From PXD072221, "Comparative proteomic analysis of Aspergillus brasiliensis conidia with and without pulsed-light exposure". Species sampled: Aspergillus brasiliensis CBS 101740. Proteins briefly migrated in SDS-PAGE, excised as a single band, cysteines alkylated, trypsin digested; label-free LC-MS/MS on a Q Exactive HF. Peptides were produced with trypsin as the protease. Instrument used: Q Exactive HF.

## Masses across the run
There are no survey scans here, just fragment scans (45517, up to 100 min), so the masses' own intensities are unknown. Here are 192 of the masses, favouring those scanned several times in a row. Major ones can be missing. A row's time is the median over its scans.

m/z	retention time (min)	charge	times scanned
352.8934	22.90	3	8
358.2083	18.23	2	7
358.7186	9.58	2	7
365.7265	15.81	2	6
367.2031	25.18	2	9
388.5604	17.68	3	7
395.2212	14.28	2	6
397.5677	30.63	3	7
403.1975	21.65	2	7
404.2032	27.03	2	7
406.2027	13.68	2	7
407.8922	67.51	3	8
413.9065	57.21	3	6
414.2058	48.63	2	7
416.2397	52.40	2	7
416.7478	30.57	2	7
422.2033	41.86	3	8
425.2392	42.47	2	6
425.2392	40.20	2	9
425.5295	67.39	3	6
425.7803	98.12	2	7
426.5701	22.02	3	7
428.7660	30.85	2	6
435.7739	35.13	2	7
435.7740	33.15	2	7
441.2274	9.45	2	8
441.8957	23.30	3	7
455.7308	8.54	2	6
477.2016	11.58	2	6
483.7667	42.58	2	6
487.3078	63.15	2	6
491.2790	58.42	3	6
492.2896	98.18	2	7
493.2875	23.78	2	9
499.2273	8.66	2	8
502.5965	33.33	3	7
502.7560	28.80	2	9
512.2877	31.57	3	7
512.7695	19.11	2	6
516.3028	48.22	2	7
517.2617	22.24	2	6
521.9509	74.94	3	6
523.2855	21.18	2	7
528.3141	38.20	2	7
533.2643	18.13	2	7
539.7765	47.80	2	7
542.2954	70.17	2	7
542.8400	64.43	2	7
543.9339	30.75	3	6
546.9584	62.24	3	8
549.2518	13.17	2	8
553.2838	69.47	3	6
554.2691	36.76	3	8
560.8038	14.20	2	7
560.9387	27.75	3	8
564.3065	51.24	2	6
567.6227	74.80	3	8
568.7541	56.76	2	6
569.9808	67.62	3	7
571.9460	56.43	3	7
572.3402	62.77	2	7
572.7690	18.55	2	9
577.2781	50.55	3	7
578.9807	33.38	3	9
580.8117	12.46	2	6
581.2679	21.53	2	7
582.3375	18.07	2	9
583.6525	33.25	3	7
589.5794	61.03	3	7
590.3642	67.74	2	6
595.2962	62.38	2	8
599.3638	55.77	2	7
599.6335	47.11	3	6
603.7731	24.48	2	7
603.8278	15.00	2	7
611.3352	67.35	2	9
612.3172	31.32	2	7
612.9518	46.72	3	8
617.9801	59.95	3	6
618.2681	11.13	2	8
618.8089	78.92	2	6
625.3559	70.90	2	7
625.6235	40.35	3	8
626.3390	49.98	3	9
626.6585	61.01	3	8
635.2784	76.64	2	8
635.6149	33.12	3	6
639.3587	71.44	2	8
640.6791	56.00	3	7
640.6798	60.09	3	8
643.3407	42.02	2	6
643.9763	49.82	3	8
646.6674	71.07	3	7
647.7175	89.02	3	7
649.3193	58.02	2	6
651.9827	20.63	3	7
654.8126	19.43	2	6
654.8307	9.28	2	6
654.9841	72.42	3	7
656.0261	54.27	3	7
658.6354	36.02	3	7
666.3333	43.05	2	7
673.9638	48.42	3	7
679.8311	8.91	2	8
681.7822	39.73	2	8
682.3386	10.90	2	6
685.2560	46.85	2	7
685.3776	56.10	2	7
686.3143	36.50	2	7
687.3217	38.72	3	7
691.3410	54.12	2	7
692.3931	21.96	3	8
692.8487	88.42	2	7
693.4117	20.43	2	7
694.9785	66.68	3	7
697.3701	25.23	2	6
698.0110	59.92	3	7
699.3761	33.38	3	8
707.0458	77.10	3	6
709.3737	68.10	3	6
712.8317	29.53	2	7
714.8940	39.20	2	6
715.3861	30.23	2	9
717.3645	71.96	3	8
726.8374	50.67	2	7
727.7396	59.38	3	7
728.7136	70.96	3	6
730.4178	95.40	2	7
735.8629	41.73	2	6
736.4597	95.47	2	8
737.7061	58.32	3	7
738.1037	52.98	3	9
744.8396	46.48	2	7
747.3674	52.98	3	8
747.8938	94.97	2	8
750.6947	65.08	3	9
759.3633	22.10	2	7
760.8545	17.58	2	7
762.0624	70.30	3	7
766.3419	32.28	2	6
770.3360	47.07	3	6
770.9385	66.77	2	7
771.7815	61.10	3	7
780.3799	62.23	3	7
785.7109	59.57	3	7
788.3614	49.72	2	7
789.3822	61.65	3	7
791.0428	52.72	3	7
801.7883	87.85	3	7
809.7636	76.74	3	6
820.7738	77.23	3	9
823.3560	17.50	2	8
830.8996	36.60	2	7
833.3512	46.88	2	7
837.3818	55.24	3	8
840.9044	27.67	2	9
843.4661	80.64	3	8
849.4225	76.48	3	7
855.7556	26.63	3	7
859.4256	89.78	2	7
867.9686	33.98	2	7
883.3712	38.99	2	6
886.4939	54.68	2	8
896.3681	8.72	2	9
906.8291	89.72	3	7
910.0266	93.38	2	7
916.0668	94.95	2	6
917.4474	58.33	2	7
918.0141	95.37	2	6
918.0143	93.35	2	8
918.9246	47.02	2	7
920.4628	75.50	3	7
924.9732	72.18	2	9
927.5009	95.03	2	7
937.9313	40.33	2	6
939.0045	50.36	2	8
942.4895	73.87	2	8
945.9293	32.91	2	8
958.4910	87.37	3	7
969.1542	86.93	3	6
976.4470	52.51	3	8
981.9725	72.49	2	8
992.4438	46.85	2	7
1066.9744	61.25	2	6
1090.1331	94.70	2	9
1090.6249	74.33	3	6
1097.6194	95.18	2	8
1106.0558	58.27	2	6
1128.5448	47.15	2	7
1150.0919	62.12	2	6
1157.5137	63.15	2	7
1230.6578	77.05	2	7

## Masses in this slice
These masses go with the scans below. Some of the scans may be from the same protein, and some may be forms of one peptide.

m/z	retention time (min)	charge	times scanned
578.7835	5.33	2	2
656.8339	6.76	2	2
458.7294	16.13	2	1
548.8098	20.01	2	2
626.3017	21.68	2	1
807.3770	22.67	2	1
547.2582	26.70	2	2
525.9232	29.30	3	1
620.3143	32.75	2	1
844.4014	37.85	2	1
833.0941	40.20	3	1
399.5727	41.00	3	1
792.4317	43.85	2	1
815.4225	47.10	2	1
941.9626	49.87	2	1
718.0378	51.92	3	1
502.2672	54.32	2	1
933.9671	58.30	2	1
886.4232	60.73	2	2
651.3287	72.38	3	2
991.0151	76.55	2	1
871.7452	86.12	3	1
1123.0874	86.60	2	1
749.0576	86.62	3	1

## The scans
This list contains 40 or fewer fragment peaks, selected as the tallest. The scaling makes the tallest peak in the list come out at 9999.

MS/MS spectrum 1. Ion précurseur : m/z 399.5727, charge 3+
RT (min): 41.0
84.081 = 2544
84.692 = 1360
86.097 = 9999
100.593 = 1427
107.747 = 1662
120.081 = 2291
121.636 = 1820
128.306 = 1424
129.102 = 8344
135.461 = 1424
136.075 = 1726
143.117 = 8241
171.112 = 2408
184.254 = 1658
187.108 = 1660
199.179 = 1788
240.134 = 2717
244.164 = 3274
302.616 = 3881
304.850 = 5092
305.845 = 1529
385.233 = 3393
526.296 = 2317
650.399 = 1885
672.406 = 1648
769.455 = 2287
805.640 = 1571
Assigned peaks: 244.164 y2 +PK, 672.406 y6, 769.455 y7 +P, 385.233 y7^2, 171.112 b2 +GI, 129.102 y1-H2O, 143.117 a2, 526.296 PPFAL internal, 84.081 immonium K-NH3, 86.097 immonium L/I, 120.081 immonium F
Proposed peptide: GIEKPPFALPK (good, 90%)

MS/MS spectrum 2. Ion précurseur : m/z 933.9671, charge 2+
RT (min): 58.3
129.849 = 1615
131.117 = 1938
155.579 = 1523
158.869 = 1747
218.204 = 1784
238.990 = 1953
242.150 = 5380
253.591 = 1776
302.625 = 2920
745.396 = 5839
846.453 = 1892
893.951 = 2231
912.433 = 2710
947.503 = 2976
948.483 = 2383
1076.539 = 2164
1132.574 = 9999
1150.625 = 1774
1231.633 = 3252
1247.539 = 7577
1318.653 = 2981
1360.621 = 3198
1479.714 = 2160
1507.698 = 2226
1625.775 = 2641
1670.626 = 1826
Assigned peaks: 745.396 y6, 846.453 y7 +T, 947.503 y8 +T, 1132.574 y10 +GQ, 1231.633 y11 +V, 1318.653 y12 +S, 1625.775 y14 +FC[Carbamidomethyl], 242.150 b2 +LQ
Proposed peptide: LQFC[Carbamidomethyl]SVGQTTPTLQMR (good, 90%)

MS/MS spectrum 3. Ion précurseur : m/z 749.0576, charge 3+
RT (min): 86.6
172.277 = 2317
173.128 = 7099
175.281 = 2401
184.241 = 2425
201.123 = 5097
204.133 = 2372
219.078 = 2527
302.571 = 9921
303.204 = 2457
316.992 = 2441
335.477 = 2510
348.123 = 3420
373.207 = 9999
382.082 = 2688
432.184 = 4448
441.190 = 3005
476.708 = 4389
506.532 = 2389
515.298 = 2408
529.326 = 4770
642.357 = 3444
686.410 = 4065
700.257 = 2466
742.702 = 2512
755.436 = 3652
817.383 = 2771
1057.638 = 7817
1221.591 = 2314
Assigned peaks: 204.133 y2 +GK, 303.204 y3 +V, 1057.638 y10, 529.326 y10^2, 219.078 b2 +M[Oxidation]A, 348.123 b3 +E, 373.207 VTTA internal, 642.357 PNFLVA internal
Proposed peptide: M[Oxidation]AEYSVTTAFAPNFLVALVGK (good, 90%)

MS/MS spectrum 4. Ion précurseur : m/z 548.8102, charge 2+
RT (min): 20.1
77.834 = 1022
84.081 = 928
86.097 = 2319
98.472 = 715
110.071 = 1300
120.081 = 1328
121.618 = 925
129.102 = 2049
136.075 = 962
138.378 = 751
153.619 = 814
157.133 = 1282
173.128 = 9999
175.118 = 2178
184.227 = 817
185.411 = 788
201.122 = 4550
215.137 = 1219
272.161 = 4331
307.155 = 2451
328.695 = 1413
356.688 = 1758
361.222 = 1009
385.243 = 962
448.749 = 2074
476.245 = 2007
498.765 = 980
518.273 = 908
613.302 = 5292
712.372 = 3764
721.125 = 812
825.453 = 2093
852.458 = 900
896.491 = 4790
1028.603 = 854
Assigned peaks: 175.118 y1 +R, 361.222 y3 +VS, 476.245 y4 +D, 613.302 y5 +H, 307.155 y5^2, 712.372 y6 +V, 356.688 y6^2, 825.453 y7 +L, 896.491 y8 +A, 448.749 y8^2, 201.122 b2 +TV, 272.161 b3 +A, 385.243 b4 +L, 173.128 a2, 86.097 immonium L/I, 110.071 immonium H
Proposed peptide: TVALVHDVSR (firm, 99%)

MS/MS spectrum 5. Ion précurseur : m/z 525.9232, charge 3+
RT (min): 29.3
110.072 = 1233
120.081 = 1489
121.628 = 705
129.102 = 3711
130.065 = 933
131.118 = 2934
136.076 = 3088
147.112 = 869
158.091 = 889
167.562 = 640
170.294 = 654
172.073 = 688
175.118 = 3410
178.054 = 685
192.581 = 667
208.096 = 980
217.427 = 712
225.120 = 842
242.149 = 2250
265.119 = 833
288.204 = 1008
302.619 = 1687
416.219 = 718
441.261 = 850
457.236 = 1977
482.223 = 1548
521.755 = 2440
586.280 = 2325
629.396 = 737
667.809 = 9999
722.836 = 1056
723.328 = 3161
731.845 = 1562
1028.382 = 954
Assigned peaks: 175.118 y1 +R, 457.236 y7^2, 521.755 y8^2 +E, 586.280 y9^2 +E, 667.809 y10^2 +Y, 731.845 y11^2 +Q, 242.149 b2 +LQ, 158.091 y1-NH3, 722.836 y11-H2O^2, 723.328 y11-NH3^2, 225.120 b2-NH3, 265.119 TY internal, 120.081 immonium F, 136.076 immonium Y
Proposed peptide: LQYEEGRFNTYR (firm, 99%)

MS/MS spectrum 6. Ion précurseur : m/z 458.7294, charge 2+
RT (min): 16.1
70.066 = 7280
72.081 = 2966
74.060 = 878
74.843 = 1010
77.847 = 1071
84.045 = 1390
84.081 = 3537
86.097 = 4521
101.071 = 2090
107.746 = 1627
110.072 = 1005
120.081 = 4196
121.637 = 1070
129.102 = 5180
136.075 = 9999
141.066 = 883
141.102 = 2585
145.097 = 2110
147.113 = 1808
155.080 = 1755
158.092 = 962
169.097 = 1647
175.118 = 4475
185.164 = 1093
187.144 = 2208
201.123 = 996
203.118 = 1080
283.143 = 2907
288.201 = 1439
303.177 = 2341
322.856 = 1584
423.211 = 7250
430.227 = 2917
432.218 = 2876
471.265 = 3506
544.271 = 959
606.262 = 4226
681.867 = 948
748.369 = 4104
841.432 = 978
Assigned peaks: 147.113 y1 +K, 430.227 y4 +PGE, 544.271 y5 +N, 748.369 y7 +GF, 423.211 y8^2 +P, 169.097 b2 +AP, 129.102 y1-H2O, 141.102 a2, 70.066 immonium P, 84.045 immonium E-H2O, 84.081 immonium K-NH3, 120.081 immonium F
Proposed peptide: APGFNPGEK (good, 90%)

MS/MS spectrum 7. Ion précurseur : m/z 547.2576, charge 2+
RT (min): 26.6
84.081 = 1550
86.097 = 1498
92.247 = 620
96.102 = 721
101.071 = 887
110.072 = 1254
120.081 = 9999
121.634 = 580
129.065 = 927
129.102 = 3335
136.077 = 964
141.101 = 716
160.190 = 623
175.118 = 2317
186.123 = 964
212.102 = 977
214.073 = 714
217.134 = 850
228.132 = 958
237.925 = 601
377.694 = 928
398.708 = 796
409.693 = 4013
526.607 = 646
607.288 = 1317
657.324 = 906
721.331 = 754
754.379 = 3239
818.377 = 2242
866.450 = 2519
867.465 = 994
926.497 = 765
Assigned peaks: 175.118 y1 +R, 607.288 y5, 721.331 y6 +N, 818.377 y7 +P, 409.693 y7^2, 129.065 b2 +GA, 657.324 y6-CH4SO, 754.379 y7-CH4SO, 377.694 y7-CH4SO^2, 101.071 a2, 212.102 PN internal, 120.081 immonium F
Proposed peptide: GAFPNAM[Oxidation]VDR (good, 85%)

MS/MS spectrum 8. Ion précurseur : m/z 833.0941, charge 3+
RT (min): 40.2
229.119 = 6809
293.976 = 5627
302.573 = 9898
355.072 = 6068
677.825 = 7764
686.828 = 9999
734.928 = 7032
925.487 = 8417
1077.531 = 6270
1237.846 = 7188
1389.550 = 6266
Assigned peaks: 925.487 y8, 1077.531 y19^2, 229.119 b2 +EV, 686.828 b12^2, 677.825 b12-H2O^2
Proposed peptide: EVIDAHIEHAQEVVNSQAHQLK with an M+2 precursor (tentative, 60%)

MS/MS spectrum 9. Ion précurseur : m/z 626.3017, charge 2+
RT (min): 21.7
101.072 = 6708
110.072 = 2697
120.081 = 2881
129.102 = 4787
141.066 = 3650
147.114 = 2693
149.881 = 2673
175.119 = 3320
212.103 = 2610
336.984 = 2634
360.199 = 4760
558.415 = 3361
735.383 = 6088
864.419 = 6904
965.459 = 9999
Assigned peaks: 175.119 y1 +R, 360.199 y3 +GQ, 735.383 y6 +EFV, 864.419 y7 +E, 965.459 y8 +T, 141.066 b2-H2O, 101.072 immonium Q, 120.081 immonium F
Proposed peptide: GTQTEEFVGQR (firm, 99%)

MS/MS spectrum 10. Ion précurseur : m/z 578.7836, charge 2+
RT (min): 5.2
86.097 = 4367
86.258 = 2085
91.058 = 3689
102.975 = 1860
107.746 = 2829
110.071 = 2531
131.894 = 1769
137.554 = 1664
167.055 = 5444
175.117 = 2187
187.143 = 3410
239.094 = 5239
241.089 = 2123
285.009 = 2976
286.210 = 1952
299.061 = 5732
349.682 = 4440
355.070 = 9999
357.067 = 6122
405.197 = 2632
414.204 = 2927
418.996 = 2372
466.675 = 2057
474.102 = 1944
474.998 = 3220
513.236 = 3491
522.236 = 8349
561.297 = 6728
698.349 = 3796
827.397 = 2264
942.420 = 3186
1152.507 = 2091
Assigned peaks: 175.117 y1 +R, 561.297 y5, 698.349 y6 +H, 349.682 y6^2, 827.397 y7 +E, 414.204 y7^2, 942.420 y8 +D, 522.236 y9^2 +T, 405.197 y7-H2O^2, 513.236 y9-H2O^2, 187.143 a2, 86.097 immonium L/I, 110.071 immonium H
Proposed peptide: ITDEHGETVR (firm, 99%)

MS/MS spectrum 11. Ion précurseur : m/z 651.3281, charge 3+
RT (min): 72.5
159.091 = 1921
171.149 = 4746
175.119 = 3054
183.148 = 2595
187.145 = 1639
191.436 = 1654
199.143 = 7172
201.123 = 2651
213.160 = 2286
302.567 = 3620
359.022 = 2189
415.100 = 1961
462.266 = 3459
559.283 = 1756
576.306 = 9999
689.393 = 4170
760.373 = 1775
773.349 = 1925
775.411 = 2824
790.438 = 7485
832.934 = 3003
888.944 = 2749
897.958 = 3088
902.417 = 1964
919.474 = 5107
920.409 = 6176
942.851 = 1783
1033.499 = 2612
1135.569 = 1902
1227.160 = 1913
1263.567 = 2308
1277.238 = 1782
Assigned peaks: 175.119 y1 +R, 462.266 y4 +SIS, 576.306 y5 +N, 689.393 y6 +L, 790.438 y7 +T, 919.474 y8 +E, 775.411 y13^2, 832.934 y14^2 +D, 773.349 b7, 920.409 b8 +F, 1033.499 b9 +L, 1263.567 b11 +ET, 559.283 y5-NH3, 888.944 y15-NH3^2, 902.417 b8-H2O, 201.123 SI internal
Proposed peptide: GTEDDRVFLETLNSISR (firm, 99%)

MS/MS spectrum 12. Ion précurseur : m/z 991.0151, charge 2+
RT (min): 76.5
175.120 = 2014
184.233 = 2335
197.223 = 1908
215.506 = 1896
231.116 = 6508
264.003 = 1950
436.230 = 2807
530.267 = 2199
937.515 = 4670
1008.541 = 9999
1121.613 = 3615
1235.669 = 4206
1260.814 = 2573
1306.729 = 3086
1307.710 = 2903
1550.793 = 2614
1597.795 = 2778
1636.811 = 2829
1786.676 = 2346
Assigned peaks: 175.120 y1 +R, 436.230 y3 +FN, 937.515 y8, 1008.541 y9 +A, 1121.613 y10 +L, 1235.669 y11 +N, 1306.729 y12 +A, 1636.811 y16, 231.116 b2 +MV
Proposed peptide: MVLSGGEANLASTSILFNR with an M+1 precursor (firm, 99%)

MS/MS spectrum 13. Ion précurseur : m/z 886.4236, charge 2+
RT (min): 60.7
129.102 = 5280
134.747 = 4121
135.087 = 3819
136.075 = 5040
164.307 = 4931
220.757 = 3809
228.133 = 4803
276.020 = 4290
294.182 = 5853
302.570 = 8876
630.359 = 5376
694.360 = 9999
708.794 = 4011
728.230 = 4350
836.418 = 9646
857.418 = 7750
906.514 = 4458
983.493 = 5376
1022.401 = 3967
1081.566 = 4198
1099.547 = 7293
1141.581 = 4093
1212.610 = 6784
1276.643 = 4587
Assigned peaks: 294.182 y2 +FK, 694.360 y6, 857.418 y7 +Y, 1099.547 y9 +EL, 1212.610 y10 +L, 129.102 y1-H2O, 630.359 y6-CH4SO, 136.075 immonium Y
Proposed peptide: SGENGNLELYGPM[Oxidation]VFK with an M+1 precursor (good, 85%)

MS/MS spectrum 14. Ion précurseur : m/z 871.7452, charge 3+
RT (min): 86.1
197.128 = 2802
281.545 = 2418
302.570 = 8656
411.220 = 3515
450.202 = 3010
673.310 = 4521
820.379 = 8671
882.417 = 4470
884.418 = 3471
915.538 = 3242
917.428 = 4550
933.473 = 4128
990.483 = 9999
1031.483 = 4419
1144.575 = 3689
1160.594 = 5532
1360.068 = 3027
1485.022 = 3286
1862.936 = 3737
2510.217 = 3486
Assigned peaks: 411.220 y3 +TYK, 673.310 y5 +FD, 820.379 y6 +F, 933.473 y7 +I, 990.483 y8 +G, 1160.594 y10 +GL, 884.418 y15^2, 197.128 PV internal
Proposed peptide: ATQGPVFGSTDN[Deamidated]FEGLGIFFDTYK with an M+1 precursor (fair, 70%) / ATQ[Deamidated]GPVFGSTDNFEGLGIFFDTYK with an M+1 precursor (speculative, 15%)

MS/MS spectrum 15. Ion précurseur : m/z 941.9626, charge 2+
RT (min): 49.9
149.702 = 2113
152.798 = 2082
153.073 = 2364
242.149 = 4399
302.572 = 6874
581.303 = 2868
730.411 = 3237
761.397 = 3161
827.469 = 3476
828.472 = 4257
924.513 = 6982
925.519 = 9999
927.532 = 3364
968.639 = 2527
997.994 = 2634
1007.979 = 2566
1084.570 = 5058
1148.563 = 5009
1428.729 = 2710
Against scan 2, the neutral mass is about 15.99 Da heavier. Recurring here: scan 2's b2. Moved by the same mass: that scan's y6 to 761.397, y10 to 1148.563.
Assigned peaks: 761.397 y6, 1148.563 y10, 242.149 b2 +LQ, 1084.570 y10-CH4SO
Proposed peptide: LQFC[Carbamidomethyl]SVGQTTPTLQM[Oxidation]R (tentative, 60%)

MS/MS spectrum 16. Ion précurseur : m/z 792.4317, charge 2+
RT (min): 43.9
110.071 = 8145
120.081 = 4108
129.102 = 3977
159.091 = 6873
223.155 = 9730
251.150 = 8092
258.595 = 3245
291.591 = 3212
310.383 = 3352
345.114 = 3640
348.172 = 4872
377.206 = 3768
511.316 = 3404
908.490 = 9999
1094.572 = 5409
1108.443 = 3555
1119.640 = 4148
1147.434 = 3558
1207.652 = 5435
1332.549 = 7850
Assigned peaks: 377.206 y3 +TEK, 908.490 b8, 1094.572 b9 +W, 1207.652 b10 +I, 129.102 y1-H2O, 159.091 immonium W
Proposed peptide: LRNPEVAQWITEK (good, 90%)

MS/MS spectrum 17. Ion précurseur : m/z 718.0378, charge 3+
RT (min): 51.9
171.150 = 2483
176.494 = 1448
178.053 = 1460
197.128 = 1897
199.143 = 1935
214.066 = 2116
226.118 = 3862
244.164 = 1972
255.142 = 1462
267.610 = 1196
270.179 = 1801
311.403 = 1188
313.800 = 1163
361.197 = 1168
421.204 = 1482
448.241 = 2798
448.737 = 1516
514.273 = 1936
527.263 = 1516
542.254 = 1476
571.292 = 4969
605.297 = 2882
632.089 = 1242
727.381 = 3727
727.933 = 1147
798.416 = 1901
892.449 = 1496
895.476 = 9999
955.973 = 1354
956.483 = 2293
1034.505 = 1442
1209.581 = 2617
Assigned peaks: 514.273 y6, 571.292 y7 +G, 727.381 y9 +GV, 798.416 y10 +A, 895.476 y11 +P, 448.241 y11^2, 199.143 b2 +VV, 270.179 b3 +A, 255.142 y2-NH3, 171.150 a2, 226.118 PAG internal
Proposed peptide: VVAENNLSSELTPAGVGGGGAPR (good, 90%)

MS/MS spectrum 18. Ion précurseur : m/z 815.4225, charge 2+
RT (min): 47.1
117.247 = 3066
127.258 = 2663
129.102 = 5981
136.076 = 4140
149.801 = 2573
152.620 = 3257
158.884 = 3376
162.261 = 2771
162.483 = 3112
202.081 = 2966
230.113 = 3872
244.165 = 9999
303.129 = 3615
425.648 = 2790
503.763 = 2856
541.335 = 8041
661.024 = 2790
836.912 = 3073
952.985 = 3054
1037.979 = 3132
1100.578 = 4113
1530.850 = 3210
Assigned peaks: 244.165 y2 +PK, 541.335 y5 +PSI, 1100.578 y10, 202.081 b2 +SN, 303.129 b3 +T, 129.102 y1-H2O
Proposed peptide: SNTQVDETTLPSIPK (good, 90%)

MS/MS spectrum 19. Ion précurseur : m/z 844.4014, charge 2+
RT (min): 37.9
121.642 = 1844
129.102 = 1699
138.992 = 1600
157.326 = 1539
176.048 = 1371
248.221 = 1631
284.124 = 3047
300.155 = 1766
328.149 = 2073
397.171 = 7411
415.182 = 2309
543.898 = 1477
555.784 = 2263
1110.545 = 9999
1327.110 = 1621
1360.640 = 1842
Assigned peaks: 1110.545 y11, 555.784 y11^2, 1360.640 y13 +SY, 328.149 b3 +[Acetyl]-ADV, 415.182 b4 +S, 129.102 y1-H2O, 397.171 b4-H2O, 300.155 a3
Proposed peptide: [Acetyl]-ADVSYPDTNGHSALAK (tentative, 60%)

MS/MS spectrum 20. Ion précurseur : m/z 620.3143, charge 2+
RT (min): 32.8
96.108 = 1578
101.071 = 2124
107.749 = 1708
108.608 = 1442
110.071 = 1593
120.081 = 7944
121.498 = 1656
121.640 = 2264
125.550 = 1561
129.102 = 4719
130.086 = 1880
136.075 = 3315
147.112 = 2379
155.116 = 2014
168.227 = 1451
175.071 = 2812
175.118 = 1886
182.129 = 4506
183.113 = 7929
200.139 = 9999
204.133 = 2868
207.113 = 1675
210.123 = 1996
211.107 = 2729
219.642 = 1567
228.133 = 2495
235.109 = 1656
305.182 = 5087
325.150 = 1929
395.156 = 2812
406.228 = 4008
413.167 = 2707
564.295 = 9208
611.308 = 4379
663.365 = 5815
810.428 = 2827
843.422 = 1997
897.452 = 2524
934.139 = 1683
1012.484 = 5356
Assigned peaks: 147.112 y1 +K, 204.133 y2 +G, 305.182 y3 +T, 406.228 y4 +T, 564.295 y6 +SA, 663.365 y7 +V, 810.428 y8 +F, 897.452 y9 +S, 1012.484 y10 +D, 228.133 b2 +QV, 129.102 y1-H2O, 130.086 y1-NH3, 210.123 b2-H2O, 211.107 b2-NH3, 325.150 b3-H2O, 413.167 b4-NH3, 101.071 a1, 200.139 a2, 611.308 precursor-H2O^2, 207.113 SF-CO internal, 235.109 SF internal, 120.081 immonium F
Proposed peptide: QVDSFVSATTGK (firm, 99%)

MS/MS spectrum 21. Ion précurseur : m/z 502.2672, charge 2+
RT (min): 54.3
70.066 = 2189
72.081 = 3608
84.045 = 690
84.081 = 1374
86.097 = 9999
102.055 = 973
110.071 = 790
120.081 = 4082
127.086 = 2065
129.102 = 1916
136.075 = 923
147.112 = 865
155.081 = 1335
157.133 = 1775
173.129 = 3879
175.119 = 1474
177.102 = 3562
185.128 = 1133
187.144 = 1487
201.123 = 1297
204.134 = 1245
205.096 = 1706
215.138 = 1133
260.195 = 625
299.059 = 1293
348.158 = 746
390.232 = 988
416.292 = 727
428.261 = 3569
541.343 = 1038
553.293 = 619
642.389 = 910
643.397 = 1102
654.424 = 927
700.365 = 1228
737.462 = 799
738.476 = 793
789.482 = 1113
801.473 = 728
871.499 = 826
Assigned peaks: 147.112 y1 +K, 204.134 y2 +G, 390.232 y4 +SV, 553.293 y5 +Y, 700.365 y6 +F, 205.096 b2 +GF, 129.102 y1-H2O, 177.102 a2, 72.081 immonium V, 84.081 immonium K-NH3, 120.081 immonium F, 136.075 immonium Y
Proposed peptide: GFVFYSVGK (firm, 99%)
Looks chimeric with: SIM[Oxidation]LLPVGR [z=2] - 175.119 y1, 201.123 b2, 348.158 b3, 428.261 y4, 541.343 y5, 654.424 y6

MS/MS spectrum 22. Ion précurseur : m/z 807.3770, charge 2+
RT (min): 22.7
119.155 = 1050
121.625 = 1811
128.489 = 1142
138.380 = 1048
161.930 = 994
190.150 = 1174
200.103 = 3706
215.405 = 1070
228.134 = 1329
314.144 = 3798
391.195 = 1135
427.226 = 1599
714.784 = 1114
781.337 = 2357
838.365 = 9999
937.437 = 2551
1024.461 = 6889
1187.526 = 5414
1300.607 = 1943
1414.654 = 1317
Assigned peaks: 781.337 y9, 838.365 y10 +G, 937.437 y11 +V, 1024.461 y12 +S, 1187.526 y13 +Y, 1300.607 y14 +L, 1414.654 y15 +N, 200.103 b2 +AQ, 314.144 b3 +N, 427.226 b4 +L, 228.134 NL internal, 391.195 NLY internal
Proposed peptide: AQNLYSVGGGSSGSSSR (good, 90%)

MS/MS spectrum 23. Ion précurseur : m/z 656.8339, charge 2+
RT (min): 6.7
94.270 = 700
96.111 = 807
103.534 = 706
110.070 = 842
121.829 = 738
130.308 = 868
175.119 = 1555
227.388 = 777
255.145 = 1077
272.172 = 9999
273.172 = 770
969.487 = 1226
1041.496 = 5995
Assigned peaks: 175.119 y1 +R, 272.172 y2 +P, 1041.496 b9, 255.145 y2-NH3
Proposed peptide: AIEAQQERDPR (tentative, 60%)

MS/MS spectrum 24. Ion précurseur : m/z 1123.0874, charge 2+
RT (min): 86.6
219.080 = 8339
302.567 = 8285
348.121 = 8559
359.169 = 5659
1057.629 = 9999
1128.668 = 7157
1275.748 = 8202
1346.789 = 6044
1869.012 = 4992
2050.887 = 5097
The same neutral mass as scan 3, in a different charge state and at about the same time. Shared peaks include scan 3's b2, b3 and y10.
Assigned peaks: 1057.629 y10, 1128.668 y11 +A, 1275.748 y12 +F, 1346.789 y13 +A, 219.080 b2 +M[Oxidation]A, 348.121 b3 +E, 359.169 PNF internal
Proposed peptide: M[Oxidation]AEYSVTTAFAPNFLVALVGK (good, 90%)

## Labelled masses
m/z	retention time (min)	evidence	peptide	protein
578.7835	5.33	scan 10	ITDEHGETVR	Carrier domain-containing protein (A0A1L9UCM5)
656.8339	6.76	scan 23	AIEAQQERDPR (uncertain)	Carrier domain-containing protein (A0A1L9UCM5), if the peptide is right
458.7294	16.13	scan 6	APGFNPGEK	Carrier domain-containing protein (A0A1L9UCM5)
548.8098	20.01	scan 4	TVALVHDVSR	Eukaryotic translation initiation factor 3 subunit H (A0A1L9UQF6)
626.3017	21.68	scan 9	GTQTEEFVGQR	PSP proline-rich domain-containing protein (A0A1L9UC33)
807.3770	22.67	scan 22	AQNLYSVGGGSSGSSSR	L-type lectin-like domain-containing protein (A0A1L9UXJ8)
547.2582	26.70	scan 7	GAFPNAM[Oxidation]VDR	Mannitol 2-dehydrogenase (A0A1L9UFL0)
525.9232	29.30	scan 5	LQYEEGRFNTYR	Carrier domain-containing protein (A0A1L9UCM5)
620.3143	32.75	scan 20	QVDSFVSATTGK	Eukaryotic translation initiation factor 3 subunit H (A0A1L9UQF6)
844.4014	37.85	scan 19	[Acetyl]-ADVSYPDTNGHSALAK (uncertain)	Reticulon-like protein (A0A1L9UNV0), if the peptide is right
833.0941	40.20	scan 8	EVIDAHIEHAQEVVNSQAHQLK with an M+2 precursor (uncertain)	Reticulon-like protein (A0A1L9UNV0), if the peptide is right
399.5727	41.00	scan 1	GIEKPPFALPK	PSP proline-rich domain-containing protein (A0A1L9UC33)
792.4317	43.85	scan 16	LRNPEVAQWITEK	Mannitol 2-dehydrogenase (A0A1L9UFL0)
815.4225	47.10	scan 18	SNTQVDETTLPSIPK	PSP proline-rich domain-containing protein (A0A1L9UC33)
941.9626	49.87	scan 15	LQFC[Carbamidomethyl]SVGQTTPTLQM[Oxidation]R (uncertain)	Carrier domain-containing protein (A0A1L9UCM5), if the peptide is right
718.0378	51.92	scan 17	VVAENNLSSELTPAGVGGGGAPR	Protein phosphatase PP2A regulatory subunit B (A0A1L9UJE8)
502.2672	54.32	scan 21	GFVFYSVGK	Carrier domain-containing protein (A0A1L9UCM5)
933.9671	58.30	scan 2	LQFC[Carbamidomethyl]SVGQTTPTLQMR	Carrier domain-containing protein (A0A1L9UCM5)
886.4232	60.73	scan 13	SGENGNLELYGPM[Oxidation]VFK with an M+1 precursor	Carrier domain-containing protein (A0A1L9UCM5)
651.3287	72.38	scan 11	GTEDDRVFLETLNSISR	Carrier domain-containing protein (A0A1L9UCM5)
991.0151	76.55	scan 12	MVLSGGEANLASTSILFNR with an M+1 precursor	Carrier domain-containing protein (A0A1L9UCM5)
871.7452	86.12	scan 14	ATQGPVFGSTDN[Deamidated]FEGLGIFFDTYK with an M+1 precursor (uncertain)	L-type lectin-like domain-containing protein (A0A1L9UXJ8)
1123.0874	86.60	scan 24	M[Oxidation]AEYSVTTAFAPNFLVALVGK	Carrier domain-containing protein (A0A1L9UCM5)
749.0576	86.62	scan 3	M[Oxidation]AEYSVTTAFAPNFLVALVGK	Carrier domain-containing protein (A0A1L9UCM5)

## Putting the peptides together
- Scans 1, 9 and 18: 3 peptides of PSP proline-rich domain-containing protein (ASPBRDRAFT_156958, A0A1L9UC33). These scans cover residues 23-37, 169-179 and 430-440 of its 544 residues.
- Scans 2, 3, 5, 6, 10, 11, 12, 13, 21 and 24: 9 peptides of Carrier domain-containing protein (ASPBRDRAFT_131188, A0A1L9UCM5). These scans cover residues 20-28, 245-265, 287-305, 345-386, 483-499, 535-546 and 694-702 of its 925 residues. Scans 15 and 23 may belong here too.
- Scans 4 and 20: 2 peptides of Eukaryotic translation initiation factor 3 subunit H (ASPBRDRAFT_41745, A0A1L9UQF6). These scans cover residues 134-143 and 339-350 of its 365 residues.
- Scans 7 and 16: 2 peptides of Mannitol 2-dehydrogenase (ASPBRDRAFT_197155, A0A1L9UFL0). These scans cover residues 218-240 of its 502 residues.
- Scans 14 and 22: 2 peptides of L-type lectin-like domain-containing protein (ASPBRDRAFT_405786, A0A1L9UXJ8). These scans cover residues 120-143 and 256-272 of its 324 residues.